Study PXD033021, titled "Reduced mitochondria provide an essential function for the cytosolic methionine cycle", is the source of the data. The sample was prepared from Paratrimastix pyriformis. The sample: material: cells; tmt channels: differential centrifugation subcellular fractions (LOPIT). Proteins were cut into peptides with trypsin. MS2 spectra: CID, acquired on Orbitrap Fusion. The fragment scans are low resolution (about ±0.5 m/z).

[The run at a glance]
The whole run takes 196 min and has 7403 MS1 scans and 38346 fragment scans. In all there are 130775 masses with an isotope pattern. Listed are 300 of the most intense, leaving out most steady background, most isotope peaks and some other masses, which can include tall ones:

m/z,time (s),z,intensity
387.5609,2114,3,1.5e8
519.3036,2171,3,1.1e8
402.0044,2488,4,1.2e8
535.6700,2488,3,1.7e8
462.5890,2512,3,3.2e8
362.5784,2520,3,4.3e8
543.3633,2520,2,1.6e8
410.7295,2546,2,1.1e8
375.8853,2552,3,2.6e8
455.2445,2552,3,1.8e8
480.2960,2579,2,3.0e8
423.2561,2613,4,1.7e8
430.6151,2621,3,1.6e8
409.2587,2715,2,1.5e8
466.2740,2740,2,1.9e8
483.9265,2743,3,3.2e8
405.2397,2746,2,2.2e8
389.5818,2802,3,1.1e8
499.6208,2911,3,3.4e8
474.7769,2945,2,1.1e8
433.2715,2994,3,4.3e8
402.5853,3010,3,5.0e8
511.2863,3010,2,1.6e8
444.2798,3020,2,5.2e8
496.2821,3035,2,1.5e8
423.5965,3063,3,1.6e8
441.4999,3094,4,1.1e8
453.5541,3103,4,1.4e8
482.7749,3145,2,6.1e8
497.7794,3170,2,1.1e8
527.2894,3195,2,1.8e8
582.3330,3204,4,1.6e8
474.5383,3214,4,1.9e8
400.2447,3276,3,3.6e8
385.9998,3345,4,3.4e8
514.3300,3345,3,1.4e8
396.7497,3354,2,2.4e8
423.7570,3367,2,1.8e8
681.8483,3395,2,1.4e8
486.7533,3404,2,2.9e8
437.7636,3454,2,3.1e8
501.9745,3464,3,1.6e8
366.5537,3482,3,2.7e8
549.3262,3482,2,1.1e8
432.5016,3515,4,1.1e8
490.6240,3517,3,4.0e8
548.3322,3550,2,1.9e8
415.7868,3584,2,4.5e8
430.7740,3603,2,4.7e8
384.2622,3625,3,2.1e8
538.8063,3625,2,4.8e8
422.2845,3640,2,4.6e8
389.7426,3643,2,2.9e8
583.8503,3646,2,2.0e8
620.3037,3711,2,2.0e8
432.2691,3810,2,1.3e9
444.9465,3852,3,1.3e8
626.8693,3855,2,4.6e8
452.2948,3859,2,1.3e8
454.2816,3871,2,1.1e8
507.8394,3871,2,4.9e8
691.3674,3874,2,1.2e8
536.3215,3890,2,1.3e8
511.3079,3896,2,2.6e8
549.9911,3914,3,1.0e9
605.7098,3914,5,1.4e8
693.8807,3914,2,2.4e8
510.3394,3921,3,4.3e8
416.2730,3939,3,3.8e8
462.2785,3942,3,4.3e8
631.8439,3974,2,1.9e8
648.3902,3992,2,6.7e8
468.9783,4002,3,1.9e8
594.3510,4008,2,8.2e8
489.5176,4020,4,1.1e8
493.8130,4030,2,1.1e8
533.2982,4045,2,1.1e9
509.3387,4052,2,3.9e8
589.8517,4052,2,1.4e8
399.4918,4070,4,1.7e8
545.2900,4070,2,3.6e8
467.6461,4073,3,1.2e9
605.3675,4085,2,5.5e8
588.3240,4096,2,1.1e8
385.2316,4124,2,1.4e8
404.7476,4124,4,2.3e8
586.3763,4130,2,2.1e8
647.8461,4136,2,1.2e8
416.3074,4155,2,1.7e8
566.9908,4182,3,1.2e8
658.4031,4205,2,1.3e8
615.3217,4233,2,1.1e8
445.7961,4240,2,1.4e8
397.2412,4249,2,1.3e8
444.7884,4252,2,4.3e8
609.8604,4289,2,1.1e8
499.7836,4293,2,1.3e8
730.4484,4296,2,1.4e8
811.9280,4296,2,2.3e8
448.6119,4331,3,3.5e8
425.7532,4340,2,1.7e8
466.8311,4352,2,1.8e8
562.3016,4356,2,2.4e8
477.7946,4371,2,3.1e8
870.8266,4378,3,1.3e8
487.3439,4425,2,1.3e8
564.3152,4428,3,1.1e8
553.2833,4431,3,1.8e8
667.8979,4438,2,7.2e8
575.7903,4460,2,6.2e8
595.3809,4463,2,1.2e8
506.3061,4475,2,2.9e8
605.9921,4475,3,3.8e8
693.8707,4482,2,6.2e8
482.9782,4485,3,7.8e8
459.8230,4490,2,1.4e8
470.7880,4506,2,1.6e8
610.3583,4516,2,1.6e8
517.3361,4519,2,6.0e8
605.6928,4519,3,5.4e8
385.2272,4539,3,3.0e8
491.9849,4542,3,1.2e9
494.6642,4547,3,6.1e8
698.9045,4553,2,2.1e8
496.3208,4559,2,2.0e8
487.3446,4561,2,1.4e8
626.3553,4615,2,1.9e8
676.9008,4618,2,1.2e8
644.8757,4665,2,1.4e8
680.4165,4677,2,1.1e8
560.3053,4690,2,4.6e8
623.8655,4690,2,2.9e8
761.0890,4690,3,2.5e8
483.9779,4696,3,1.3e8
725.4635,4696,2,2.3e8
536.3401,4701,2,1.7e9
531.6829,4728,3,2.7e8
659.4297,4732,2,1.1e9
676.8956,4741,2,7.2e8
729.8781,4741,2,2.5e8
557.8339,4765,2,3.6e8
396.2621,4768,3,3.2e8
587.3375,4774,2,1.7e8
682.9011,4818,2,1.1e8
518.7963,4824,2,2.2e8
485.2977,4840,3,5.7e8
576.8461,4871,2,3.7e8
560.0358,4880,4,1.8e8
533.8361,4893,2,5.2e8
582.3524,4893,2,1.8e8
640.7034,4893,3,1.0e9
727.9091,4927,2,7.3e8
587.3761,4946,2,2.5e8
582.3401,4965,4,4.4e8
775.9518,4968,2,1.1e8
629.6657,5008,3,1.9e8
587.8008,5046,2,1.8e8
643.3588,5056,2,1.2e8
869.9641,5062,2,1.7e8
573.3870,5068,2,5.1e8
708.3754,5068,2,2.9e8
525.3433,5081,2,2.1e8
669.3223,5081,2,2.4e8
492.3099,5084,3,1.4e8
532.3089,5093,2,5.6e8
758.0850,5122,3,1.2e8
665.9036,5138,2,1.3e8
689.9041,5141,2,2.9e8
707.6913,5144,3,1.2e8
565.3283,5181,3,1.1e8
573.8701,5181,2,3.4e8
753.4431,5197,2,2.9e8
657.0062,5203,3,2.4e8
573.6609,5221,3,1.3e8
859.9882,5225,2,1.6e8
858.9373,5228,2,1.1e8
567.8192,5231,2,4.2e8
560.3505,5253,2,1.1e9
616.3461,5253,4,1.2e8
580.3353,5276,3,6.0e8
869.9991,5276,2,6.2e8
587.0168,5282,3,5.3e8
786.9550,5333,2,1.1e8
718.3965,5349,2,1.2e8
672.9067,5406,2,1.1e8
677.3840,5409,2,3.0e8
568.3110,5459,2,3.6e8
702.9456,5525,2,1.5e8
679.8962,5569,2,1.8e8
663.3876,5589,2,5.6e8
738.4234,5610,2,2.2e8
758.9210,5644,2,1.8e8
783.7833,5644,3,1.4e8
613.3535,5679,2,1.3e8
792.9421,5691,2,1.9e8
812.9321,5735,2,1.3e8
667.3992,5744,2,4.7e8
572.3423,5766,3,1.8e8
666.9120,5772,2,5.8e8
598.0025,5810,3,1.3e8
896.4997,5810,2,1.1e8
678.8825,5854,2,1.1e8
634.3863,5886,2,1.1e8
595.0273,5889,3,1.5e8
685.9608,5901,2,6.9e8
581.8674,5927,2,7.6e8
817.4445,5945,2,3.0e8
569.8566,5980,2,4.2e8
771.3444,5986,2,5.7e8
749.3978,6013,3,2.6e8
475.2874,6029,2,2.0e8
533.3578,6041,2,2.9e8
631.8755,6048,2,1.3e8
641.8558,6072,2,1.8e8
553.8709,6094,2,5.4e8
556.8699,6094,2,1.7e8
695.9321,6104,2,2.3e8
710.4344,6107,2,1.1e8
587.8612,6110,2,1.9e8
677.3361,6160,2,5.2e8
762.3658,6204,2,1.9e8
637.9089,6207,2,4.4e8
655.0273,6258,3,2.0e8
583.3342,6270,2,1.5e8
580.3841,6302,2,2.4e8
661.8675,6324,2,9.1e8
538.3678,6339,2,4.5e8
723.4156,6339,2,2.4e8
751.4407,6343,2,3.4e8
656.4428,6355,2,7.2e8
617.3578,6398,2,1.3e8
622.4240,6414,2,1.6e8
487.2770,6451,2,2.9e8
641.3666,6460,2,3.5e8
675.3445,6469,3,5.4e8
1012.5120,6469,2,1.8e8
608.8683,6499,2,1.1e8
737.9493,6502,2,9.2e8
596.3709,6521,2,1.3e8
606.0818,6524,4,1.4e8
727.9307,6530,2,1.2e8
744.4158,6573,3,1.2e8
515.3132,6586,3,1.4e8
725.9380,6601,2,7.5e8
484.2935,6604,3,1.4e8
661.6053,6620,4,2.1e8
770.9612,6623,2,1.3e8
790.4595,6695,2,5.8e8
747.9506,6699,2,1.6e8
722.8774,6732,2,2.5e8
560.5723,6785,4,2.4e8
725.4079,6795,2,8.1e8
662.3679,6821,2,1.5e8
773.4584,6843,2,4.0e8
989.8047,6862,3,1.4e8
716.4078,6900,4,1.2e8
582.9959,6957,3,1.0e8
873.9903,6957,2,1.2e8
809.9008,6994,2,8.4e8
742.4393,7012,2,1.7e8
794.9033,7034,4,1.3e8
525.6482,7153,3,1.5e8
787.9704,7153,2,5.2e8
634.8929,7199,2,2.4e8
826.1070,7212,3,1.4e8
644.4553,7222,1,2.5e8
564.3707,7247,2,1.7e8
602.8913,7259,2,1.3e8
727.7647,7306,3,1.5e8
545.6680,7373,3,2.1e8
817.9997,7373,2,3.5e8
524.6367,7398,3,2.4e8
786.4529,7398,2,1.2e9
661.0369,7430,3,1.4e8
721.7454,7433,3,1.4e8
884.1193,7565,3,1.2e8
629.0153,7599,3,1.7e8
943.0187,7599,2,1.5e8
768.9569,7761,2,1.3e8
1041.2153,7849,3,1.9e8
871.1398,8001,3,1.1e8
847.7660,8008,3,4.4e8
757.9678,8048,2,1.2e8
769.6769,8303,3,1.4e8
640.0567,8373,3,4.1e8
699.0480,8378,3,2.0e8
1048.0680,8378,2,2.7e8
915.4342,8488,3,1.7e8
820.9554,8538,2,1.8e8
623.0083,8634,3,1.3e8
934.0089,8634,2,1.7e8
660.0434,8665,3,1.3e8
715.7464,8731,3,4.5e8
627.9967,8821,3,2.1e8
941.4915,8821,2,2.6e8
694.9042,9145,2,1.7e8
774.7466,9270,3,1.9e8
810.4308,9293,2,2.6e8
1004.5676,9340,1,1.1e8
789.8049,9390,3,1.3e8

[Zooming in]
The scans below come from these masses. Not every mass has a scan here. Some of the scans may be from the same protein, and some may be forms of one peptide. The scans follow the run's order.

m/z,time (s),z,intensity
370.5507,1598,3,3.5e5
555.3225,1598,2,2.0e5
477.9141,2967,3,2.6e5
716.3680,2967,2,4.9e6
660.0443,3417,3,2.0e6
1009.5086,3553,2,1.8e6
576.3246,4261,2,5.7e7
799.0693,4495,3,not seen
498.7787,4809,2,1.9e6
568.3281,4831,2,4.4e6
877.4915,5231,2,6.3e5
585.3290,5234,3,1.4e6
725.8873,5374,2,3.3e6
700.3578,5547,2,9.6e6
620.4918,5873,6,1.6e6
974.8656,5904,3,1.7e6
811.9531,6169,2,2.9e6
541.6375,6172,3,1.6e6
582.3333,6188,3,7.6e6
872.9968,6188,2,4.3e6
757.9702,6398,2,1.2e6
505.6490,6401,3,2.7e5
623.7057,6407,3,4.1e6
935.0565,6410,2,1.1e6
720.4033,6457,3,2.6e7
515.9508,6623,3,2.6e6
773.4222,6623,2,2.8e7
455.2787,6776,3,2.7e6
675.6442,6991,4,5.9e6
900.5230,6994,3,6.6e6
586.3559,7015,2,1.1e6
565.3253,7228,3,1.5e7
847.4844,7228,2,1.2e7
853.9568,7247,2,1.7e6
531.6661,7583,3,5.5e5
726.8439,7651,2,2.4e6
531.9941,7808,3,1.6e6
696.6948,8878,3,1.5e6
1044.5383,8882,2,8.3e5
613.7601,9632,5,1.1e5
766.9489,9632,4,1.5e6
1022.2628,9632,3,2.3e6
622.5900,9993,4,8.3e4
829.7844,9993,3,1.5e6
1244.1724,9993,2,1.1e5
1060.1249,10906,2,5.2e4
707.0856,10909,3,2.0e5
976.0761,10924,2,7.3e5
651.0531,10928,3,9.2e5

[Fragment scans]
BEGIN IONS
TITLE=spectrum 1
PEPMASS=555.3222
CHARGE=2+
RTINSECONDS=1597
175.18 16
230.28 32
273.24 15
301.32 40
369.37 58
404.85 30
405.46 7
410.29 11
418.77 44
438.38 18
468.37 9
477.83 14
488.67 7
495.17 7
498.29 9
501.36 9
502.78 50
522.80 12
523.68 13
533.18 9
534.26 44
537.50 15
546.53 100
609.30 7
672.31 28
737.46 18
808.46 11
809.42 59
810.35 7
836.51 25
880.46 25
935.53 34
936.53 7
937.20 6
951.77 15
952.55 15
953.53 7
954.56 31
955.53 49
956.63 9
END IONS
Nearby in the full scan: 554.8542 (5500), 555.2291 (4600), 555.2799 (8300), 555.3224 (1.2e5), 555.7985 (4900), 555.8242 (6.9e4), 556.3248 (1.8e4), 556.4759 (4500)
Explained peaks: 175.18: y(1), 273.24: a(1), 301.32: b(1), 369.37: b(6)^2, 405.46: y(8)^2, 410.29: a(2), 418.77: b(7)^2, 438.38: b(2), 468.37: b(8)^2, 495.17: b(3), 501.36: y(5), 546.53: prec-H2O^2, 609.30: b(4), 672.31: y(7), 737.46: b(6), 809.42: y(8), 810.35: y(8) iso1, 836.51: b(7), 935.53: b(8), 936.53: b(8) iso1
What it could be:
#1 [+229.1629]-AHGNAGVVR (high)

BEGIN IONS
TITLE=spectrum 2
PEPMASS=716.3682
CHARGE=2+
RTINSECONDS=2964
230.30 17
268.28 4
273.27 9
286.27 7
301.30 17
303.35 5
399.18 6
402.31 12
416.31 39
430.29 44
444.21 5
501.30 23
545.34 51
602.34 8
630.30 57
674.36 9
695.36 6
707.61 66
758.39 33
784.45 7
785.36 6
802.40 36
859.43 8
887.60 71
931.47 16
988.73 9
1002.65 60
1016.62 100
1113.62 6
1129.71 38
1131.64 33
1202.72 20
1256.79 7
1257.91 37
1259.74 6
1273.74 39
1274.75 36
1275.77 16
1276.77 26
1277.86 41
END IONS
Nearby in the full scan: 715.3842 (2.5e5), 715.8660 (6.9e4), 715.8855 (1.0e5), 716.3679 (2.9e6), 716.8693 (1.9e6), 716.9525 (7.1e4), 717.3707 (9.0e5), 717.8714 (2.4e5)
Explained peaks: 273.27: a(1), 286.27: y(2)-NH3, 301.30: b(1), 303.35: y(2), 399.18: y(3)-NH3, 402.31: a(2), 416.31: y(3), 430.29: b(2), 501.30: b(3), 545.34: y(4), 602.34: a(4), 630.30: b(4), 674.36: y(5), 707.61: prec-H2O^2, 758.39: b(5), 784.45: y(6)-H2O, 802.40: y(6), 859.43: a(6), 887.60: b(6), 931.47: y(7), 1002.65: y(8), 1016.62: b(7), 1113.62: y(9)-H2O, 1129.71: b(8), 1131.64: y(9), 1257.91: b(9)
What it could be:
#1 [+229.1629]-AEAEQEELQR (high)

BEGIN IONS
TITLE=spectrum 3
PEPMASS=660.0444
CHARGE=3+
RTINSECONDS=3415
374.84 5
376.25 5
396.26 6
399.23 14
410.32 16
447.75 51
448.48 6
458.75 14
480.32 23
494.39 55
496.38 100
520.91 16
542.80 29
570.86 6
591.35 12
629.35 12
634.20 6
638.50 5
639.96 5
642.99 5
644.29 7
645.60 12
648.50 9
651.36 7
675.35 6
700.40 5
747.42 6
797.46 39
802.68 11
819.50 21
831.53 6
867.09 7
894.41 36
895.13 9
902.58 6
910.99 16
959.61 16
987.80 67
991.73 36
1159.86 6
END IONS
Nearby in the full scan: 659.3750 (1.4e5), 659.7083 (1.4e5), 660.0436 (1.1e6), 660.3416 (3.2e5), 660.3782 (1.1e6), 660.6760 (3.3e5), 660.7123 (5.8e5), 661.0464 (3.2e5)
Explained peaks: 374.84: b(5)^2, 399.23: y(9)^2, 410.32: b(6)^2, 447.75: y(10)^2, 458.75: b(7)^2, 494.39: b(8)^2, 496.38: y(11)^2, 542.80: b(9)^2, 591.35: b(10)^2, 629.35: y(7), 639.96: b(11)^2, 651.36: b(4), 675.35: b(12)^2, 700.40: y(8), 747.42: b(14)^2, 797.46: y(9), 819.50: b(6), 831.53: b(16)^2, 867.09: b(17)^2, 894.41: y(10), 902.58: b(18)^2, 959.61: a(8), 987.80: b(8), 991.73: y(11), 1159.86: y(13)
What it could be:
#1 [+229.1629]-RPPAPAPAPPPASGPAAAR (high)

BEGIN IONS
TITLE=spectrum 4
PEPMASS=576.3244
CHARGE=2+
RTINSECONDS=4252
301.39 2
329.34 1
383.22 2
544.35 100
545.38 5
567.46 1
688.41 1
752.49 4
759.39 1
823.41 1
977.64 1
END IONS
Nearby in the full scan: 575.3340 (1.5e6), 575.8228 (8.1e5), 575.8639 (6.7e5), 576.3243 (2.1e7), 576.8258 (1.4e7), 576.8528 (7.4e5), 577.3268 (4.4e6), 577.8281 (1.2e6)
Explained peaks: 329.34: b(1), 752.49: b(4), 977.64: b(6)
What it could be:
#1 [+229.1629]-VM[+15.9949]LYPQR (fairly high)

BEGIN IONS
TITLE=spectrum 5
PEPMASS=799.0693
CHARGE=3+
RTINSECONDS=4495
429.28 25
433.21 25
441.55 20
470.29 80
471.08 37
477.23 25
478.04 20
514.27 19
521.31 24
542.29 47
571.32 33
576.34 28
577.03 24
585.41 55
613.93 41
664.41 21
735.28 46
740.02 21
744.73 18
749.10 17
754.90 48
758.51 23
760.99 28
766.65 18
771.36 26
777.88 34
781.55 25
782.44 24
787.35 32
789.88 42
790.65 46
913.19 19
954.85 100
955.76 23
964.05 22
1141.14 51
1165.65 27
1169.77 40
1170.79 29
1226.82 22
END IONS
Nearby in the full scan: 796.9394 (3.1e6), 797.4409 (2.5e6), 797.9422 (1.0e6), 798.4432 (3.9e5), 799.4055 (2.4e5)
Explained peaks: 470.29: y(4), 514.27: b(4), 571.32: y(5), 576.34: b(11)-H2O^2, 585.41: b(5) or b(11)^2, 613.93: y(12)^2, 664.41: b(6)-H2O, 913.19: b(18)^2, 1169.77: b(11), 1170.79: b(11) iso1, 1226.82: y(12)
What it could be:
#1 [+229.1629]-AAAAAPEAASEPVGDEGTTPTRP (fairly high)

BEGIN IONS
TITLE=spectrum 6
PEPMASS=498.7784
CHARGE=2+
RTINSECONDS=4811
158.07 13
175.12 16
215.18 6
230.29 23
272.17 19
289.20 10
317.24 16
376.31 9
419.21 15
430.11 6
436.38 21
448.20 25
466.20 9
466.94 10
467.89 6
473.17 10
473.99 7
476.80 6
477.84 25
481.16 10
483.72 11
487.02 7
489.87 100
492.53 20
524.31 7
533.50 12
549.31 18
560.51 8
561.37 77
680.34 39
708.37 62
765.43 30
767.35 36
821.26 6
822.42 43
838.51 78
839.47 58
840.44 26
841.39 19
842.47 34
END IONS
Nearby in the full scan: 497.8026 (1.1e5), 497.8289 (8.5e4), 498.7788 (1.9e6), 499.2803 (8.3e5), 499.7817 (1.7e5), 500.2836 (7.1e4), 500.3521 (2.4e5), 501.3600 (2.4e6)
Explained peaks: 158.07: y(1)-NH3, 175.12: y(1), 215.18: y(2)-NH3, 272.17: y(3)-NH3, 289.20: y(3) or a(1), 317.24: b(1), 419.21: y(4)-NH3, 430.11: b(2)-H2O, 448.20: b(2), 489.87: prec-H2O^2, 549.31: y(5), 561.37: b(3), 680.34: y(6), 708.37: b(4), 765.43: b(5), 822.42: b(6)
What it could be:
#1 [+229.1629]-SMLFGGR (high)

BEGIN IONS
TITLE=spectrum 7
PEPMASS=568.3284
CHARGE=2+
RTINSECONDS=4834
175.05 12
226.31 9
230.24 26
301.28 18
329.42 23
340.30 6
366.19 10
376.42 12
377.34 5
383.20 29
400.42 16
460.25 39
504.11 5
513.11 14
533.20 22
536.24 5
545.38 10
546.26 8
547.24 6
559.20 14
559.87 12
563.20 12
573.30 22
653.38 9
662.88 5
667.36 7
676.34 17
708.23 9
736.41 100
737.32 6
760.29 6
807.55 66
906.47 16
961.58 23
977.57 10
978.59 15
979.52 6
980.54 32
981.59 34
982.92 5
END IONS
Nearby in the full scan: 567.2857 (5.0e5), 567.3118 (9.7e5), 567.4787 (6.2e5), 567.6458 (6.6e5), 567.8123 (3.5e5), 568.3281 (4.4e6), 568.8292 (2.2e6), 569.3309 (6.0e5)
Relative to scan 4, the neutral mass is about 15.99 Da lighter. The peaks in common include scan 4's b(1). Moved by the same mass: that scan's b(4) to 736.41, b(6) to 961.58.
Explained peaks: 175.05: y(1), 301.28: a(1), 329.42: b(1), 383.20: y(3)-NH3, 400.42: y(3), 460.25: b(2), 545.38: a(3), 559.20: prec-H2O^2, 563.20: y(4), 573.30: b(3), 676.34: y(5), 736.41: b(4), 737.32: b(4) iso1, 807.55: y(6), 961.58: b(6)
What it could be:
#1 [+229.1629]-VMLYPQR (high)

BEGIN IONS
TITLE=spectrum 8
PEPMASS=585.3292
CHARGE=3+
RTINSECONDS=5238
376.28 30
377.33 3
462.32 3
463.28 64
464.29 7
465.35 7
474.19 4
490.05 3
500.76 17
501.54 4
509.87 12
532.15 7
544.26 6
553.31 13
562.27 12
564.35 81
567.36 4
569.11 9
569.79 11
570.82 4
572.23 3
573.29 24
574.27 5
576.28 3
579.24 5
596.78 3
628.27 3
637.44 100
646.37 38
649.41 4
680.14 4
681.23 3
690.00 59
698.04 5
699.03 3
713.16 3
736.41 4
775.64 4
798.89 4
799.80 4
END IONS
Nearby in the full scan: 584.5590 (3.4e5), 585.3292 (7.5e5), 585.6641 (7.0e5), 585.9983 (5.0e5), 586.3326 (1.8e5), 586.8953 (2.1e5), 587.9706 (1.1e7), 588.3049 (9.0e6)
Explained peaks: 376.28: y(1), 377.33: y(1) iso1, 462.32: a(2), 463.28: y(2), 464.29: y(2) iso1, 500.76: b(8)-H2O^2, 509.87: b(8)^2, 553.31: b(9)^2, 562.27: y(3), 637.44: b(11)-H2O^2, 646.37: b(11)^2, 649.41: y(4), 690.00: b(12)^2, 736.41: y(5)
What it could be:
#1 [+229.1629]-YPDAVATASSVSK[+229.1629] (high)

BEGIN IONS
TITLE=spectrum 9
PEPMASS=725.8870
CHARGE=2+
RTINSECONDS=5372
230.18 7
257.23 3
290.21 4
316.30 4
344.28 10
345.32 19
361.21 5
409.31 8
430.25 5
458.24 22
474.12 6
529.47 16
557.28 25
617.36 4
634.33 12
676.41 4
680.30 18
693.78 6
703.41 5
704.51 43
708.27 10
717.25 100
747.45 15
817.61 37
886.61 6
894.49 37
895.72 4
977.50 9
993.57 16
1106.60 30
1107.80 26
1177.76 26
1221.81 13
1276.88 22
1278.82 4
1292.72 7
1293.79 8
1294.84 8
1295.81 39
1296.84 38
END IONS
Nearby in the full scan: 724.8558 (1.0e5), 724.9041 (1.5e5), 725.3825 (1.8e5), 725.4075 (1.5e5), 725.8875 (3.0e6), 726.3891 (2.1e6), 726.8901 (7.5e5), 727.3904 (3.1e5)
Explained peaks: 257.23: y(2)-NH3, 316.30: a(1), 344.28: b(1), 345.32: y(3), 430.25: a(2), 458.24: b(2), 474.12: y(4), 529.47: a(3), 557.28: b(3), 617.36: y(5)-NH3, 634.33: y(5), 676.41: a(4), 704.51: b(4), 717.25: prec-H2O^2, 747.45: y(6), 817.61: b(5), 894.49: y(7), 977.50: b(6), 993.57: y(8), 1106.60: b(7), 1177.76: b(8), 1276.88: b(9)
What it could be:
#1 [+229.1629]-NNVFLC[+57.0215]EAVR (high)

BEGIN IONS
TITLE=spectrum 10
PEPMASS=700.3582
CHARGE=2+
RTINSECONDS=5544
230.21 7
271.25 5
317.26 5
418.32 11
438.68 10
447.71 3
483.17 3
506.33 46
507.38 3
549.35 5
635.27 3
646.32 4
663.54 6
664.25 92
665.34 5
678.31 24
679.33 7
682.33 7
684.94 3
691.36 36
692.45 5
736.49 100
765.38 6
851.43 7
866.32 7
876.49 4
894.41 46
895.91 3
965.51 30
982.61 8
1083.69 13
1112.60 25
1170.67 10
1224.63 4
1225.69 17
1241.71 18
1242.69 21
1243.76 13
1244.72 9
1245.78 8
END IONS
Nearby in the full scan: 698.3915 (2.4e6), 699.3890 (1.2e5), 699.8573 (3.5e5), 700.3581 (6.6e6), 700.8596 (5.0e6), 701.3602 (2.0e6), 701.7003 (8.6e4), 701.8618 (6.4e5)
Explained peaks: 271.25: y(2)-NH3, 317.26: b(1), 418.32: b(2), 506.33: y(4), 507.38: y(4) iso1, 549.35: b(3), 635.27: y(5), 646.32: b(4)-H2O, 664.25: b(4), 665.34: b(4) iso1, 691.36: prec-H2O^2, 736.49: y(6), 765.38: b(5), 851.43: y(7), 876.49: b(6)-H2O, 894.41: b(6), 965.51: b(7), 982.61: y(8), 1083.69: y(9), 1112.60: b(8), 1225.69: b(9)
What it could be:
#1 [+229.1629]-STMDTEAFLR (high)

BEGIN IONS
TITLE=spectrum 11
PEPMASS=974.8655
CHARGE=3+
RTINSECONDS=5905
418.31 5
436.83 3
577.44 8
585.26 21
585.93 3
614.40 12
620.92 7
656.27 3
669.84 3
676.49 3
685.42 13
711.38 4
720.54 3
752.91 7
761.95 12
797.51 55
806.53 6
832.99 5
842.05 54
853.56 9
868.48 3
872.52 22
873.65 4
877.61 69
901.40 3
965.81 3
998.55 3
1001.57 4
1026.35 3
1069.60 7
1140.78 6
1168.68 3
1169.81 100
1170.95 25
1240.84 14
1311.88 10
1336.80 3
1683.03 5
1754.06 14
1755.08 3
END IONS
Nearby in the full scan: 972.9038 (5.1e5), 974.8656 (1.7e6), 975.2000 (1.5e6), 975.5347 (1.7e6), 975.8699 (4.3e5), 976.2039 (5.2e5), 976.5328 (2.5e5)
Explained peaks: 418.31: b(2), 436.83: y(7)^2, 577.44: y(4), 585.26: y(10)^2, 614.40: b(4), 620.92: y(11)^2, 676.49: y(5), 685.42: b(5), 711.38: b(13)-H2O^2, 720.54: b(13)^2, 761.95: b(14)-H2O^2, 797.51: b(15)-H2O^2, 806.53: b(15)^2, 832.99: b(16)-H2O^2, 842.05: b(16)^2, 853.56: b(7), 868.48: b(17)-H2O^2, 872.52: y(7), 873.65: y(7) iso1, 877.61: b(17)^2, 901.40: y(17)^2, 1001.57: y(8), 1026.35: b(20)^2, 1169.81: y(10), 1170.95: y(10) iso1, 1240.84: y(11), 1311.88: y(12), 1683.03: b(16), 1754.06: b(17), 1755.08: b(17) iso1
What it could be:
#1 [+229.1629]-STPVAPAPTADTTTAAAPAEPVVGGSK[+229.1629] (fairly high)

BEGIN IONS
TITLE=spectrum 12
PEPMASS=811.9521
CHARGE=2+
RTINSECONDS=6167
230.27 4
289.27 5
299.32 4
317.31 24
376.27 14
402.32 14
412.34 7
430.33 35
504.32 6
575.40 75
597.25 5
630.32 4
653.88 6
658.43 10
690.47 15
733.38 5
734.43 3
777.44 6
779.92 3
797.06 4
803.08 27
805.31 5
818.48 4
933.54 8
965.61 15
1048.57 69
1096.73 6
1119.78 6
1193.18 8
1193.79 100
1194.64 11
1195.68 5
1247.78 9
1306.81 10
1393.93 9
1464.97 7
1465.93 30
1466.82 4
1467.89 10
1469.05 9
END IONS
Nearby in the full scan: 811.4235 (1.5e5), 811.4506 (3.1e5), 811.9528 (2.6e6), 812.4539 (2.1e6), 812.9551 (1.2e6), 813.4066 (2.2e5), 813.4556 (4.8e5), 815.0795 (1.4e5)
Explained peaks: 289.27: a(1), 317.31: b(1), 412.34: y(4)-H2O, 430.33: y(4), 653.88: y(12)^2, 690.47: b(4), 777.44: a(5), 803.08: prec-H2O^2, 818.48: y(8), 933.54: y(9), 1193.79: b(9), 1194.64: b(9) iso1, 1306.81: y(12)
What it could be:
#1 [+229.1629]-SFLIDTLSSGPTR (fairly high)

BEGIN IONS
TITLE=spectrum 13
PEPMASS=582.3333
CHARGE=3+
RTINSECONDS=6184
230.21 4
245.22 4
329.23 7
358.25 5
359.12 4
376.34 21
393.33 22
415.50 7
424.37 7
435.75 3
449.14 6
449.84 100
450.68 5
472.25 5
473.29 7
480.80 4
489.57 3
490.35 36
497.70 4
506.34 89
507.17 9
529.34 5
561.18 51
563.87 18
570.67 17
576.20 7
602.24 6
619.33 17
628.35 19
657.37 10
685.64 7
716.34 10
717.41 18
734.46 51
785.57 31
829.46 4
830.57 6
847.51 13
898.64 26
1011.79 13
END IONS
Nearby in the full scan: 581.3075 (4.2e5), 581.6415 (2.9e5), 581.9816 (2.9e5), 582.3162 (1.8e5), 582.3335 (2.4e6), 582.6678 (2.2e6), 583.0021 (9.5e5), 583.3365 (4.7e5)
Explained peaks: 358.25: y(1)-H2O, 376.34: y(1), 393.33: b(5)^2, 424.37: y(5)^2, 449.84: b(6)^2, 473.29: y(2)-NH3, 480.80: y(6)^2, 490.35: y(2), 506.34: b(7)^2, 529.34: b(3), 563.87: b(8)^2, 619.33: y(3), 628.35: b(9)^2, 657.37: b(4), 685.64: b(10)^2, 716.34: y(4)-H2O, 717.41: y(4)-NH3, 734.46: y(4), 785.57: b(5), 830.57: y(5)-NH3, 847.51: y(5), 898.64: b(6), 1011.79: b(7)
What it could be:
#1 [+229.1629]-AEVQQLLDENK[+229.1629] (high)

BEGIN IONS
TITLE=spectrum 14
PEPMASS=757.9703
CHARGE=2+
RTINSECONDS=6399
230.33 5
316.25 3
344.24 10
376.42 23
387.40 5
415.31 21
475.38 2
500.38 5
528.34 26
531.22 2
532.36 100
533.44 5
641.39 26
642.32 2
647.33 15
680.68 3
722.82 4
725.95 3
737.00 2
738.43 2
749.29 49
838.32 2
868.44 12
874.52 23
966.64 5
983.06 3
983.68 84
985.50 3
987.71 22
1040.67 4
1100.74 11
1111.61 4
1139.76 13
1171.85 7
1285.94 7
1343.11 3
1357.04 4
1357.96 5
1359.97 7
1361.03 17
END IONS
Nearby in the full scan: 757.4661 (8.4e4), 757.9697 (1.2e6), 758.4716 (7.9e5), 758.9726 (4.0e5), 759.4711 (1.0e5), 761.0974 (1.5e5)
Explained peaks: 316.25: a(1), 344.24: b(1), 376.42: y(1), 387.40: a(2), 415.31: b(2), 475.38: y(2), 500.38: a(3), 528.34: b(3), 532.36: y(3), 533.44: y(3) iso1, 641.39: b(4), 642.32: b(4) iso1, 647.33: y(4), 738.43: b(5)-NH3, 749.29: prec-H2O^2, 868.44: b(6), 874.52: y(6), 966.64: b(7)-NH3, 983.68: b(7), 987.71: y(7), 1040.67: b(8), 1100.74: y(8), 1139.76: b(9), 1171.85: y(9)
What it could be:
#1 [+229.1629]-NALLNIDGVK[+229.1629] (high)

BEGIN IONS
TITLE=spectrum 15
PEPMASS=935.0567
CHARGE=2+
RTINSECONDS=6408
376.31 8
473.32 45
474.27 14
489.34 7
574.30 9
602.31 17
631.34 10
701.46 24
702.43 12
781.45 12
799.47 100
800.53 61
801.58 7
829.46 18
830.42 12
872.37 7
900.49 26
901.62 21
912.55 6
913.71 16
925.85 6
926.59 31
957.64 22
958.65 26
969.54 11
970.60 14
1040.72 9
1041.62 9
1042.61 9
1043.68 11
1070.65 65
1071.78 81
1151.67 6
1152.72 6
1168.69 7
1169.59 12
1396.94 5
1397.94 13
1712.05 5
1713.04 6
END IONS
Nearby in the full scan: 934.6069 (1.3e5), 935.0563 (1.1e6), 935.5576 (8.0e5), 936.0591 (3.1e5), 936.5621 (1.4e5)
Explained peaks: 376.31: y(1), 473.32: y(2), 474.27: y(2) iso1, 489.34: b(2), 574.30: a(3) or y(3), 602.31: b(3), 631.34: y(4), 701.46: b(4), 702.43: y(5), 781.45: y(6)-H2O, 799.47: y(6), 800.53: y(6) iso1, 829.46: b(5), 830.42: b(5) iso1, 872.37: a(6), 900.49: b(6), 912.55: y(7), 925.85: prec-H2O^2, 957.64: b(7), 969.54: y(8), 1040.72: y(9), 1070.65: b(8), 1151.67: y(10)-NH3, 1152.72: y(10)-NH3 iso1, 1168.69: y(10), 1396.94: b(12)
What it could be:
#1 [+229.1629]-VC[+57.0215]LVQAGIPAGTPK[+229.1629] (high)

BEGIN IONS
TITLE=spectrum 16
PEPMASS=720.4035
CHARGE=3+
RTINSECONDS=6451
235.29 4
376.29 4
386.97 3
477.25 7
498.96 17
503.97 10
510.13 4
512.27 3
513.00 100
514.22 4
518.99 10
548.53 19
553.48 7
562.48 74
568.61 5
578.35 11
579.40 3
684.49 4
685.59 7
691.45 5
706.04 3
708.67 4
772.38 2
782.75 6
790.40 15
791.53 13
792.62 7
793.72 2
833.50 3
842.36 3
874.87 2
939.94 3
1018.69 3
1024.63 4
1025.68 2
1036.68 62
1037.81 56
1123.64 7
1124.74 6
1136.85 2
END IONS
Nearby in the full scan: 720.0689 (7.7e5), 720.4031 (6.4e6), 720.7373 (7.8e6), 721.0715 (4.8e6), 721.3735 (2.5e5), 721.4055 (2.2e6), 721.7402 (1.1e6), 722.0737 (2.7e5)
Explained peaks: 376.29: y(1), 477.25: y(2), 503.97: b(7)-H2O^2, 513.00: b(7)^2, 518.99: y(7)^2, 553.48: b(8)-H2O^2, 562.48: b(8)^2, 578.35: y(3), 579.40: y(3) iso1, 684.49: b(10)^2, 685.59: y(10)^2, 691.45: y(4), 772.38: b(5)-H2O, 790.40: b(5), 1024.63: b(7), 1025.68: b(7) iso1, 1036.68: y(7), 1123.64: b(8), 1124.74: b(8) iso1
What it could be:
#1 [+229.1629]-DIC[+57.0215]ATPHVPFTLTTK[+229.1629] (high)

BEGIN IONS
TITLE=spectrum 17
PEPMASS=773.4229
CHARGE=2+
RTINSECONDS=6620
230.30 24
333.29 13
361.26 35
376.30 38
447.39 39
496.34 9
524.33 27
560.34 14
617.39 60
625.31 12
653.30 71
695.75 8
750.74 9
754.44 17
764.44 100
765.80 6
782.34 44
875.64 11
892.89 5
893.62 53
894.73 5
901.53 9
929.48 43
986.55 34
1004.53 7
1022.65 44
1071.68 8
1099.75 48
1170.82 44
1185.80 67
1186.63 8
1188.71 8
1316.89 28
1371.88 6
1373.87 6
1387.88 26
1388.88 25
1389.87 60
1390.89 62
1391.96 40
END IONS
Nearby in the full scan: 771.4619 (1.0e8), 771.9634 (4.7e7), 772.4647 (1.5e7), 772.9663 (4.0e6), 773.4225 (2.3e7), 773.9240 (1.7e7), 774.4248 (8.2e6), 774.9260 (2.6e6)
Explained peaks: 333.29: a(1), 361.26: b(1), 376.30: y(1), 447.39: y(2), 496.34: a(2), 524.33: b(2), 560.34: y(3), 617.39: y(4), 625.31: a(3), 653.30: b(3), 754.44: a(4), 782.34: b(4), 875.64: y(6)-H2O, 893.62: y(6), 894.73: y(6) iso1, 901.53: a(5), 929.48: b(5), 986.55: b(6), 1004.53: y(7)-H2O, 1022.65: y(7), 1071.68: a(7), 1099.75: b(7), 1170.82: b(8), 1185.80: y(8), 1186.63: y(8) iso1
What it could be:
#1 [+229.1629]-MYEEFGLAK[+229.1629] (high)

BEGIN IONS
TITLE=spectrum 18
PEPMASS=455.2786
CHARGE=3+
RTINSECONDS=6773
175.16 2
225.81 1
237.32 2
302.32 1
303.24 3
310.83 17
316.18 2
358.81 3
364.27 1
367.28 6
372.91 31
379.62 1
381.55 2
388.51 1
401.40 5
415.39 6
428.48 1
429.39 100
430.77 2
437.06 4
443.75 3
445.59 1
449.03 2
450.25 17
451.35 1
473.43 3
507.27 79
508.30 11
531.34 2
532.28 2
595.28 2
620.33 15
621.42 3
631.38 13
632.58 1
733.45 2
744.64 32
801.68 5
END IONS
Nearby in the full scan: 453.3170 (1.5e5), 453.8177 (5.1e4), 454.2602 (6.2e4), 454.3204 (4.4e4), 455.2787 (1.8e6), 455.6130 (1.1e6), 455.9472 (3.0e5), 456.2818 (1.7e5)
Explained peaks: 303.24: y(2), 310.83: y(5)^2, 364.27: b(3), 367.28: y(6)^2, 372.91: b(7)^2, 429.39: b(8)^2, 450.25: y(3), 451.35: y(3) iso1, 507.27: y(4), 508.30: y(4) iso1, 531.34: b(10)^2, 595.28: b(11)^2, 620.33: y(5), 621.42: y(5) iso1, 631.38: b(6), 632.58: b(6) iso1, 733.45: y(6), 744.64: b(7)
What it could be:
#1 LHLPAVLLGFQR (high)

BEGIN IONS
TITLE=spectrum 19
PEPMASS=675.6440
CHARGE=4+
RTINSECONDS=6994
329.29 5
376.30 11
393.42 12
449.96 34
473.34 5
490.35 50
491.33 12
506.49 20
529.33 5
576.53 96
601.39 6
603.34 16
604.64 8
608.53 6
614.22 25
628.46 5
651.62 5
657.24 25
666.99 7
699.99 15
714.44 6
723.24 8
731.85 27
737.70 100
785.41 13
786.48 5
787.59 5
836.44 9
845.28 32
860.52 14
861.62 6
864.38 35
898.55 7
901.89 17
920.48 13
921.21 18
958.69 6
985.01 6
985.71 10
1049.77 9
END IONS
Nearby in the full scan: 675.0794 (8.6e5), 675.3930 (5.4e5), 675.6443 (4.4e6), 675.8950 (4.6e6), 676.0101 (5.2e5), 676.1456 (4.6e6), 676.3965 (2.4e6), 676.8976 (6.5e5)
Compared with scan 13, this peptide measures about 954.57 Da heavier. The peaks in common include scan 13's b(5), b(5)^2, b(6), b(6)^2, b(7)^2, b(9)^2, y(1) and y(2). Shifted by that mass, divided by the ion's charge: scan 13's y(5)^2 to 901.89 (y(11)^2 here).
Explained peaks: 376.30: y(1), 393.42: b(5)^2, 449.96: b(6)^2, 473.34: y(2)-NH3, 490.35: y(2), 491.33: y(2) iso1, 506.49: b(7)^2, 529.33: b(3), 601.39: y(11)^3, 603.34: y(3), 628.46: b(9)^2, 723.24: y(8)^2, 785.41: b(5), 786.48: b(5) iso1, 787.59: y(9)^2, 836.44: y(10)-NH3^2 or y(10)-H2O^2, 845.28: y(10)^2, 860.52: y(5), 861.62: y(5) iso1, 864.38: b(11)^2, 898.55: b(6), 901.89: y(11)^2, 920.48: b(12)^2, 985.01: b(13)^2
What it could be:
#1 [+229.1629]-AEVQQLLDENK[+229.1629]IEQLNK[+229.1629] (high)

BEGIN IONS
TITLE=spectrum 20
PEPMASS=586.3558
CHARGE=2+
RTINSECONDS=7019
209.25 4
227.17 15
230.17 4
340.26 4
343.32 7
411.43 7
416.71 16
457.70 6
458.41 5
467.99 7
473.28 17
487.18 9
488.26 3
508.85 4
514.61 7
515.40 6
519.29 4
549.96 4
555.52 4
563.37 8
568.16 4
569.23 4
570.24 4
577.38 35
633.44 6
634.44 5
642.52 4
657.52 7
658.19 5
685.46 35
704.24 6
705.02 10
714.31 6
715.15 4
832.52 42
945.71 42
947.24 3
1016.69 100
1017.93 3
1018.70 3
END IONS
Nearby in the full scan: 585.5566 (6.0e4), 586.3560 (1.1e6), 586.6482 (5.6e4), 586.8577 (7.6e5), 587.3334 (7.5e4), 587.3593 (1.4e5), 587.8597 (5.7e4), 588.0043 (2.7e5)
Explained peaks: 209.25: y(2)-H2O, 227.17: y(2), 340.26: y(3), 343.32: b(1), 487.18: y(4), 488.26: y(4) iso1, 515.40: b(3), 577.38: prec-H2O^2, 685.46: b(5), 832.52: b(6), 945.71: b(7), 1016.69: b(8)
What it could be:
#1 [+229.1629]-ITAAVFLAH (high)

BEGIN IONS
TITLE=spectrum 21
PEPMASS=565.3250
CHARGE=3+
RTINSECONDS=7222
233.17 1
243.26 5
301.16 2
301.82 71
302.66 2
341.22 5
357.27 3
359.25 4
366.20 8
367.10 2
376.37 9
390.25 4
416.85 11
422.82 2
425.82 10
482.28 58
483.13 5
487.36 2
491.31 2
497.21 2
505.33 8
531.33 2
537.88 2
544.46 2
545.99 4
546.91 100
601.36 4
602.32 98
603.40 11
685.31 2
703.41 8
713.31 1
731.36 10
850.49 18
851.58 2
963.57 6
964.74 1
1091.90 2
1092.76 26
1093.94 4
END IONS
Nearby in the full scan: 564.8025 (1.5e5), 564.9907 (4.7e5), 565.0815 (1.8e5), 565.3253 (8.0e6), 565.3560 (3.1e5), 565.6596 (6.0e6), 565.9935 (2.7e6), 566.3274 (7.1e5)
Explained peaks: 301.16: b(1), 301.82: y(3)^2 or b(4)^2, 359.25: y(1)-NH3, 366.20: y(4)^2, 376.37: y(1), 416.85: b(6)-H2O^2, 422.82: y(5)^2, 425.82: b(6)^2, 482.28: b(7)^2, 505.33: y(2), 531.33: b(3), 546.91: y(7)^2 or b(8)^2, 602.32: y(3) or b(4), 685.31: b(5)-H2O, 703.41: b(5), 731.36: y(4), 850.49: b(6), 851.58: b(6) iso1, 963.57: b(7), 964.74: b(7) iso1, 1092.76: y(7) or b(8)
What it could be:
#1 [+229.1629]-AMVATFLEPEK[+229.1629] (high)

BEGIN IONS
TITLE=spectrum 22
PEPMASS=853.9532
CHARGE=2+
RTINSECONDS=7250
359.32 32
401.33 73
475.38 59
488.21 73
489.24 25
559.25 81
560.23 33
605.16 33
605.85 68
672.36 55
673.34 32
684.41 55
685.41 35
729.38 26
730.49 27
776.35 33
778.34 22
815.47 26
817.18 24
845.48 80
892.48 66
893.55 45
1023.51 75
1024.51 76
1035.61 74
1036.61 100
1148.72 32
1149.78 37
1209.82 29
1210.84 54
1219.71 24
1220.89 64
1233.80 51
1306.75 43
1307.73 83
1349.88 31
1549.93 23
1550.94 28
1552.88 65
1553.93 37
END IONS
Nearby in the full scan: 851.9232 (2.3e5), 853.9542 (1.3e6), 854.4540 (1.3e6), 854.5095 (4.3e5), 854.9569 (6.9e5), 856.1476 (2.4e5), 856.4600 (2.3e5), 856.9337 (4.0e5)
Explained peaks: 359.32: b(1), 401.33: y(3), 488.21: b(2), 489.24: b(2) iso1, 559.25: b(3), 560.23: b(3) iso1, 672.36: b(4), 673.34: b(4) iso1, 684.41: y(6), 729.38: b(5), 815.47: y(7), 892.48: b(6), 893.55: b(6) iso1, 1023.51: b(7), 1035.61: y(9), 1148.72: y(10), 1219.71: y(11), 1306.75: b(10)
What it could be:
#1 [+229.1629]-EEAIGYMPADLIR (high)

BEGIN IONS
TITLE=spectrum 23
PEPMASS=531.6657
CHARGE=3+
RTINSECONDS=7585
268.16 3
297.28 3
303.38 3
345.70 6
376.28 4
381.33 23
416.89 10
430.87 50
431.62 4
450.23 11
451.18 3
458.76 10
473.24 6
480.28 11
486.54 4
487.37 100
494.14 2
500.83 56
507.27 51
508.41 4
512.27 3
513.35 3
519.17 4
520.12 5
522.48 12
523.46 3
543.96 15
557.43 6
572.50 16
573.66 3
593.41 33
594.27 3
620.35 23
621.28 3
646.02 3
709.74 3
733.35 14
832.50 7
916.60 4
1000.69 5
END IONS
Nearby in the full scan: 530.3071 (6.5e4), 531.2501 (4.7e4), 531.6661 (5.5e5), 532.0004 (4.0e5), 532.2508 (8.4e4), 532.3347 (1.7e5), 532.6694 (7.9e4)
Compared with scan 18, the neutral mass is about 229.16 Da heavier. Shared peaks include that scan's y(3), y(4), y(5) and y(6). Shifted by that mass, divided by the ion's charge: scan 18's b(3) to 593.41, b(7)^2 to 487.37, b(8)^2 to 543.96, b(10)^2 to 646.02.
Explained peaks: 297.28: b(3)^2, 345.70: b(4)^2, 381.33: b(5)^2, 416.89: y(7)^2, 430.87: b(6)^2, 450.23: y(3), 451.18: y(3) iso1, 480.28: b(2), 487.37: b(7)^2, 500.83: y(9)^2, 507.27: y(4), 508.41: y(4) iso1, 543.96: b(8)^2, 557.43: y(10)^2, 572.50: b(9)^2, 593.41: b(3), 594.27: b(3) iso1, 620.35: y(5), 621.28: y(5) iso1, 646.02: b(10)^2, 733.35: y(6), 832.50: y(7), 1000.69: y(9)
What it could be:
#1 [+229.1629]-LHLPAVLLGFQR (high)

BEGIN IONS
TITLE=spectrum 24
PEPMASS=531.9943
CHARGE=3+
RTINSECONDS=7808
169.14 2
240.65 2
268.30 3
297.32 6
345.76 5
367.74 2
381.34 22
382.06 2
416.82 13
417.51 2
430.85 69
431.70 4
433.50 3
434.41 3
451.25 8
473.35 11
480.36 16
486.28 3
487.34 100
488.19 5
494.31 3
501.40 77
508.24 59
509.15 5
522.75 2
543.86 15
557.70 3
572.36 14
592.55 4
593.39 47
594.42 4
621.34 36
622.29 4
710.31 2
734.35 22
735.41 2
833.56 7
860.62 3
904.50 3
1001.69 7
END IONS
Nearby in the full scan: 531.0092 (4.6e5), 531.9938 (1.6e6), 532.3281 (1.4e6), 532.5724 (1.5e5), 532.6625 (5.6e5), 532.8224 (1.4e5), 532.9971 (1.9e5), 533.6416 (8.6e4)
Against scan 23, this peptide measures about 0.99 Da heavier. Shared peaks include scan 23's b(3), b(3)^2, b(4)^2, b(5)^2, b(6)^2, b(7)^2, b(8)^2 and b(9)^2.
Explained peaks: 240.65: b(2)^2, 297.32: b(3)^2, 345.76: b(4)^2, 367.74: y(6)^2, 381.34: b(5)^2, 417.51: y(7)^2, 430.85: b(6)^2, 451.25: y(3), 480.36: b(2), 487.34: b(7)^2, 501.40: y(9)^2, 508.24: y(4), 509.15: y(4) iso1, 543.86: b(8)^2, 572.36: b(9)^2, 593.39: b(3), 594.42: b(3) iso1, 621.34: y(5), 622.29: y(5) iso1, 734.35: y(6), 735.41: y(6) iso1, 833.56: y(7), 860.62: b(6), 904.50: y(8), 1001.69: y(9)
What it could be:
#1 [+229.1629]-LHLPAVLLGFQ[+0.9840]R (fairly high)

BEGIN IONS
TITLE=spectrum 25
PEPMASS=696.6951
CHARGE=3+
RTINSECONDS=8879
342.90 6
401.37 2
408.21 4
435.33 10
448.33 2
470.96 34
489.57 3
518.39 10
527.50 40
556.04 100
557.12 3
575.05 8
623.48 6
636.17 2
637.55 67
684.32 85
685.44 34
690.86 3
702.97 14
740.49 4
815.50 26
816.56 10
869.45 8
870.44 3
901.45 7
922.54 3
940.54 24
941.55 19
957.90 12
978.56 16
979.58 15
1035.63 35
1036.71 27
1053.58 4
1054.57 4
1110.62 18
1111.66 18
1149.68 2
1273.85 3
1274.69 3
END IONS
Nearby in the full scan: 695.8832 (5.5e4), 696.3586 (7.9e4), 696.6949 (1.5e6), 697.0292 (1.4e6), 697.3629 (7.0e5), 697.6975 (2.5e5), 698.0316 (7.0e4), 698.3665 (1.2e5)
Against scan 22, this peptide measures about 381.17 Da heavier. Shared peaks include that scan's y(3), y(6), y(7) and y(9). Moved by the same mass: that scan's b(1) to 740.49 (b(4) here), b(2) to 869.45 (b(5) here), b(3) to 940.54 (b(6) here), b(4) to 1053.58 (b(7) here), b(5) to 1110.62 (b(8) here).
Explained peaks: 342.90: y(6)^2, 401.37: y(3), 408.21: y(7)^2, 435.33: b(5)^2, 448.33: b(2), 470.96: b(6)^2, 518.39: y(9)^2, 527.50: b(7)^2, 556.04: b(8)^2, 575.05: y(10)^2, 637.55: b(9)^2, 684.32: y(6), 685.44: y(6) iso1, 690.86: prec-H2O^3, 702.97: b(10)^2, 740.49: b(4), 815.50: y(7), 816.56: y(7) iso1, 869.45: b(5), 870.44: b(5) iso1, 922.54: b(6)-H2O, 940.54: b(6), 957.90: b(15)^2, 978.56: y(8), 1035.63: y(9), 1036.71: y(9) iso1, 1053.58: b(7), 1110.62: b(8), 1273.85: b(9), 1274.69: b(9) iso1
What it could be:
#1 [+229.1629]-FAYEEAIGYMPADLIR (high)

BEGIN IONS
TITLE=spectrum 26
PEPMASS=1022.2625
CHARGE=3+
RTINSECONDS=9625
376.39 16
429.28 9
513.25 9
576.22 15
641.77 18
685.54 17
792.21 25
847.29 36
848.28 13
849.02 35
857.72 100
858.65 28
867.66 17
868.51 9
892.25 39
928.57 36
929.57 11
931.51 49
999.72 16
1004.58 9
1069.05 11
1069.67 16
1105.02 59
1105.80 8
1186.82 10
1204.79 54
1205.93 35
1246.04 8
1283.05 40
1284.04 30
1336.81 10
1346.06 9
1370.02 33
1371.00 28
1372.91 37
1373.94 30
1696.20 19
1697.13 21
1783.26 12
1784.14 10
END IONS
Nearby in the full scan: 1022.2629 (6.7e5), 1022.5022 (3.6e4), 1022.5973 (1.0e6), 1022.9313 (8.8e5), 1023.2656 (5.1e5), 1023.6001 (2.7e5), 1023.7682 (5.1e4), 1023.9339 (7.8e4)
Explained peaks: 376.39: y(1), 685.54: y(12)^2, 792.21: b(14)^2, 847.29: y(15)^2, 857.72: y(6), 858.65: y(6) iso1, 867.66: b(7), 868.51: b(7) iso1, 892.25: b(16)^2, 928.57: y(7), 929.57: y(7) iso1, 931.51: y(17)^2, 999.72: y(8), 1069.05: b(20)^2, 1105.02: b(21)^2, 1186.82: b(10)-H2O, 1204.79: b(10), 1205.93: b(10) iso1, 1283.05: y(11), 1370.02: y(12), 1371.00: y(12) iso1, 1372.91: b(12), 1373.94: b(12) iso1, 1696.20: b(15), 1697.13: b(15) iso1, 1783.26: b(16), 1784.14: b(16) iso1
What it could be:
#1 [+229.1629]-VLGGPTLSSYPAPLISPDAAAPLASIK[+229.1629] (fairly high)

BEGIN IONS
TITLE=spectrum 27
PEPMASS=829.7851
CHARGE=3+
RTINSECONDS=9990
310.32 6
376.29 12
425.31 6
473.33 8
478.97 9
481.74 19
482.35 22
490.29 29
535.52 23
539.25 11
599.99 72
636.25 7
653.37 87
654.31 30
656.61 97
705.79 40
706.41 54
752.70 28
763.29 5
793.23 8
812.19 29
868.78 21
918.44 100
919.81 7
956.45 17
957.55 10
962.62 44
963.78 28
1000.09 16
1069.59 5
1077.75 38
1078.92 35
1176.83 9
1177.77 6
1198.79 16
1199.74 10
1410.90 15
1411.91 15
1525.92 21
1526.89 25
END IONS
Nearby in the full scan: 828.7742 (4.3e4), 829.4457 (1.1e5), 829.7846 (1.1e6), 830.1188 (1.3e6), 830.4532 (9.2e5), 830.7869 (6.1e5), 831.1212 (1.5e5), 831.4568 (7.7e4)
Explained peaks: 376.29: y(1), 473.33: y(2)-NH3, 478.97: b(6)^2, 490.29: y(2), 535.52: b(7)^2, 599.99: b(8)^2, 653.37: y(3), 654.31: y(3) iso1, 656.61: b(9)^2, 705.79: b(10)^2, 752.70: y(4), 763.29: b(11)^2, 812.19: b(12)^2, 868.78: b(13)^2, 918.44: b(14)^2, 956.45: b(6), 957.55: b(6) iso1, 962.62: y(6), 1069.59: b(7), 1077.75: y(7), 1176.83: y(8), 1177.77: y(8) iso1, 1198.79: b(8), 1199.74: b(8) iso1, 1410.90: b(10), 1411.91: b(10) iso1, 1525.92: b(11), 1526.89: b(11) iso1
What it could be:
#1 [+229.1629]-QGFC[+57.0215]AYLELVDPLVYNK[+229.1629] (high)

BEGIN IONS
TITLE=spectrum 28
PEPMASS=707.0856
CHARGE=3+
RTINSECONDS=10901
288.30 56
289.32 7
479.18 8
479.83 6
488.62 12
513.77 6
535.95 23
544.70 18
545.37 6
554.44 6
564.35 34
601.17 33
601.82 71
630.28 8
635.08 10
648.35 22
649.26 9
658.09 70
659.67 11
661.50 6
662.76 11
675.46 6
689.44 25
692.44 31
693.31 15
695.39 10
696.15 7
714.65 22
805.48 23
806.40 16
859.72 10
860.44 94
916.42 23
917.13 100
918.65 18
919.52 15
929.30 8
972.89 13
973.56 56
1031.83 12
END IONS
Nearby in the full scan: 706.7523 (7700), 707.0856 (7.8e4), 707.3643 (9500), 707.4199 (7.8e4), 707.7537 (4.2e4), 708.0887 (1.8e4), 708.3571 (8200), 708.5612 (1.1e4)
Explained peaks: 288.30: y(2), 535.95: b(8)-H2O^2, 544.70: b(8)^2, 564.35: y(4), 601.82: b(9)^2, 630.28: b(4)-H2O, 648.35: b(4), 649.26: b(4) iso1, 658.09: b(10)^2, 675.46: y(5)-NH3, 692.44: y(5), 693.31: y(5) iso1, 714.65: b(11)^2, 805.48: y(6), 860.44: b(13)^2, 916.42: b(14)^2, 918.65: y(7), 973.56: b(15)^2, 1031.83: y(8)
What it could be:
#1 [+229.1629]-TM[+15.9949]AVPETLLLLQYLIR (fairly high)

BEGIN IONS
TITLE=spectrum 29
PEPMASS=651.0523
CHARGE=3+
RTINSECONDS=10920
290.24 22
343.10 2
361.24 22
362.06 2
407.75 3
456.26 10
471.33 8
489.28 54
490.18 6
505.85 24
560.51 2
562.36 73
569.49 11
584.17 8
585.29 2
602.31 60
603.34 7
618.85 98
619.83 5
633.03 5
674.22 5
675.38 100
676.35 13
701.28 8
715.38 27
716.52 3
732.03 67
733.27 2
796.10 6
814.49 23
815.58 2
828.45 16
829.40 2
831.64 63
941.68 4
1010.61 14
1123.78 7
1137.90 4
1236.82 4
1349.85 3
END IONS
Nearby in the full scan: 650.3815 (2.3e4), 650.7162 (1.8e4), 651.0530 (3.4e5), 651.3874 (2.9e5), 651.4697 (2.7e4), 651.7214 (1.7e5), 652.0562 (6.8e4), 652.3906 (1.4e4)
Explained peaks: 290.24: y(2), 343.10: y(3)-H2O, 361.24: y(3), 362.06: y(3) iso1, 456.26: b(7)^2, 471.33: y(8)^2 or y(4)-H2O, 489.28: y(4), 490.18: y(4) iso1, 505.85: b(8)^2, 560.51: y(10)-H2O^2, 562.36: b(9)^2, 569.49: y(10)^2, 602.31: y(5), 603.34: y(5) iso1, 618.85: b(10)^2, 675.38: b(11)^2, 701.28: b(5), 715.38: y(6), 716.52: y(6) iso1, 732.03: b(12)^2, 796.10: b(13)^2, 814.49: b(6), 815.58: b(6) iso1, 828.45: y(7), 829.40: y(7) iso1, 831.64: b(14)^2, 941.68: y(8), 1010.61: b(8), 1123.78: b(9), 1137.90: y(10), 1236.82: b(10), 1349.85: b(11)
What it could be:
#1 [+229.1629]-DGLADLPVLLLLQADR (high)

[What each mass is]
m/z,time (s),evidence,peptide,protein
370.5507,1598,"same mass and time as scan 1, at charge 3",[+229.1629]-AHGNAGVVR,60S ribosomal protein L35a-1 (A0ABQ8UT20)
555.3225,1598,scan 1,[+229.1629]-AHGNAGVVR,60S ribosomal protein L35a-1 (A0ABQ8UT20)
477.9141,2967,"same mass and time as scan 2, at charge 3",[+229.1629]-AEAEQEELQR,Man1/Src1-like C-terminal domain-containing protein (A0ABQ8UGJ0)
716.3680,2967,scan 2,[+229.1629]-AEAEQEELQR,Man1/Src1-like C-terminal domain-containing protein (A0ABQ8UGJ0)
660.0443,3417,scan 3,[+229.1629]-RPPAPAPAPPPASGPAAAR,1-alkyl-2-acetylglycerophosphocholine esterase (A0ABQ8UPR0)
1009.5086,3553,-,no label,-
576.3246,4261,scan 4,[+229.1629]-VM[+15.9949]LYPQR,60S ribosomal protein L35a-1 (A0ABQ8UT20)
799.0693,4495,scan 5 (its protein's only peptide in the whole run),[+229.1629]-AAAAAPEAASEPVGDEGTTPTRP,Uncharacterized protein (A0ABQ8UXB4) (rests on one peptide)
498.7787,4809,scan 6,[+229.1629]-SMLFGGR,Man1/Src1-like C-terminal domain-containing protein (A0ABQ8UGJ0)
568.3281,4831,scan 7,[+229.1629]-VMLYPQR,60S ribosomal protein L35a-1 (A0ABQ8UT20)
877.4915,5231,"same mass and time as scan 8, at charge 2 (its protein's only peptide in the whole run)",[+229.1629]-YPDAVATASSVSK[+229.1629],UBX domain-containing protein (A0ABQ8UL06) (rests on one peptide)
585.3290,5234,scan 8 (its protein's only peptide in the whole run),[+229.1629]-YPDAVATASSVSK[+229.1629],UBX domain-containing protein (A0ABQ8UL06) (rests on one peptide)
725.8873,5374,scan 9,[+229.1629]-NNVFLC[+57.0215]EAVR,Nucleolar protein 11 C-terminal domain-containing protein (A0ABQ8UBL1)
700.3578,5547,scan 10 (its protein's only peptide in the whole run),[+229.1629]-STMDTEAFLR,Protein kinase domain-containing protein (A0ABQ8U2J3) (rests on one peptide)
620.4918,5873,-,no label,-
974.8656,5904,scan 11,[+229.1629]-STPVAPAPTADTTTAAAPAEPVVGGSK[+229.1629],Nucleolar protein 11 C-terminal domain-containing protein (A0ABQ8UBL1)
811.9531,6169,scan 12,[+229.1629]-SFLIDTLSSGPTR,1-alkyl-2-acetylglycerophosphocholine esterase (A0ABQ8UPR0)
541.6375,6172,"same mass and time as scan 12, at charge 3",[+229.1629]-SFLIDTLSSGPTR,1-alkyl-2-acetylglycerophosphocholine esterase (A0ABQ8UPR0)
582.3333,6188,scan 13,[+229.1629]-AEVQQLLDENK[+229.1629],Phosphoglucomutase (A0ABQ8UQT0)
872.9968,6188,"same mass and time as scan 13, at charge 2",[+229.1629]-AEVQQLLDENK[+229.1629],Phosphoglucomutase (A0ABQ8UQT0)
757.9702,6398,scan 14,[+229.1629]-NALLNIDGVK[+229.1629],60S ribosomal protein L35a-1 (A0ABQ8UT20)
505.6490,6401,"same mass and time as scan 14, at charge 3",[+229.1629]-NALLNIDGVK[+229.1629],60S ribosomal protein L35a-1 (A0ABQ8UT20)
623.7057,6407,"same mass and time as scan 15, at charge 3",[+229.1629]-VC[+57.0215]LVQAGIPAGTPK[+229.1629],Man1/Src1-like C-terminal domain-containing protein (A0ABQ8UGJ0)
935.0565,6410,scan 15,[+229.1629]-VC[+57.0215]LVQAGIPAGTPK[+229.1629],Man1/Src1-like C-terminal domain-containing protein (A0ABQ8UGJ0)
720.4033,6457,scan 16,[+229.1629]-DIC[+57.0215]ATPHVPFTLTTK[+229.1629],Phosphoglucomutase (A0ABQ8UQT0)
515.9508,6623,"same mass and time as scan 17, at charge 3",[+229.1629]-MYEEFGLAK[+229.1629],Phosphoglucomutase (A0ABQ8UQT0)
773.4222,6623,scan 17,[+229.1629]-MYEEFGLAK[+229.1629],Phosphoglucomutase (A0ABQ8UQT0)
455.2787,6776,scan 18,LHLPAVLLGFQR,60S ribosomal protein L35a-1 (A0ABQ8UT20)
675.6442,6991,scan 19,[+229.1629]-AEVQQLLDENK[+229.1629]IEQLNK[+229.1629],Phosphoglucomutase (A0ABQ8UQT0)
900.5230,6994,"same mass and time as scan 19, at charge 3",[+229.1629]-AEVQQLLDENK[+229.1629]IEQLNK[+229.1629],Phosphoglucomutase (A0ABQ8UQT0)
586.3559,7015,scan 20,[+229.1629]-ITAAVFLAH,Phosphoglucomutase (A0ABQ8UQT0)
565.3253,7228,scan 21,[+229.1629]-AMVATFLEPEK[+229.1629],Phosphoglucomutase (A0ABQ8UQT0)
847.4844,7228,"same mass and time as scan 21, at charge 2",[+229.1629]-AMVATFLEPEK[+229.1629],Phosphoglucomutase (A0ABQ8UQT0)
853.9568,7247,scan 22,[+229.1629]-EEAIGYMPADLIR,Phosphoglucomutase (A0ABQ8UQT0)
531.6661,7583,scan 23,[+229.1629]-LHLPAVLLGFQR,60S ribosomal protein L35a-1 (A0ABQ8UT20)
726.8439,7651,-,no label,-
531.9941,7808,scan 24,[+229.1629]-LHLPAVLLGFQ[+0.9840]R,60S ribosomal protein L35a-1 (A0ABQ8UT20)
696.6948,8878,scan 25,[+229.1629]-FAYEEAIGYMPADLIR,Phosphoglucomutase (A0ABQ8UQT0)
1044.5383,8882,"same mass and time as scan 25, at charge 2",[+229.1629]-FAYEEAIGYMPADLIR,Phosphoglucomutase (A0ABQ8UQT0)
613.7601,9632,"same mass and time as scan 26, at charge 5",[+229.1629]-VLGGPTLSSYPAPLISPDAAAPLASIK[+229.1629],Man1/Src1-like C-terminal domain-containing protein (A0ABQ8UGJ0)
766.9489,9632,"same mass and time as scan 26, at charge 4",[+229.1629]-VLGGPTLSSYPAPLISPDAAAPLASIK[+229.1629],Man1/Src1-like C-terminal domain-containing protein (A0ABQ8UGJ0)
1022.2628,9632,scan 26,[+229.1629]-VLGGPTLSSYPAPLISPDAAAPLASIK[+229.1629],Man1/Src1-like C-terminal domain-containing protein (A0ABQ8UGJ0)
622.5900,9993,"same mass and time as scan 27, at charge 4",[+229.1629]-QGFC[+57.0215]AYLELVDPLVYNK[+229.1629],Phosphoglucomutase (A0ABQ8UQT0)
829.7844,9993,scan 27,[+229.1629]-QGFC[+57.0215]AYLELVDPLVYNK[+229.1629],Phosphoglucomutase (A0ABQ8UQT0)
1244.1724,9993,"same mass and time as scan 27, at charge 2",[+229.1629]-QGFC[+57.0215]AYLELVDPLVYNK[+229.1629],Phosphoglucomutase (A0ABQ8UQT0)
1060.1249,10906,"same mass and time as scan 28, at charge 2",[+229.1629]-TM[+15.9949]AVPETLLLLQYLIR,Nucleolar protein 11 C-terminal domain-containing protein (A0ABQ8UBL1)
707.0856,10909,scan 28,[+229.1629]-TM[+15.9949]AVPETLLLLQYLIR,Nucleolar protein 11 C-terminal domain-containing protein (A0ABQ8UBL1)
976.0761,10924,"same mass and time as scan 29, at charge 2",[+229.1629]-DGLADLPVLLLLQADR,1-alkyl-2-acetylglycerophosphocholine esterase (A0ABQ8UPR0)
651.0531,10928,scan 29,[+229.1629]-DGLADLPVLLLLQADR,1-alkyl-2-acetylglycerophosphocholine esterase (A0ABQ8UPR0)

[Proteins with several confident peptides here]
- Scans 1, 4, 7, 14, 18, 23 and 24: 4 peptides of 60S ribosomal protein L35a-1 (PAPYR_3119, A0ABQ8UT20). These scans cover residues 4-15, 24-33, 76-84 and 102-108 of its 109 residues.
- Scans 2, 6, 15 and 26: 4 peptides of Man1/Src1-like C-terminal domain-containing protein (PAPYR_8339, A0ABQ8UGJ0). These scans cover residues 386-399, 722-728, 786-812 and 815-824 of its 850 residues.
- Scans 3, 12 and 29: 3 peptides of 1-alkyl-2-acetylglycerophosphocholine esterase (PAPYR_4574, A0ABQ8UPR0). These scans cover residues 393-411, 504-519 and 667-679 of its 728 residues.
- Scans 9, 11 and 28: 3 peptides of Nucleolar protein 11 C-terminal domain-containing protein (PAPYR_7972, A0ABQ8UBL1). These scans cover residues 11-37 and 199-224 of its 367 residues.
- Scans 13, 16, 17, 19, 20, 21, 22, 25 and 27: 9 peptides of Phosphoglucomutase (PAPYR_2084, A0ABQ8UQT0). These scans cover residues 25-41, 75-91, 109-117, 126-140, 256-264, 406-421 and 580-590 of its 597 residues.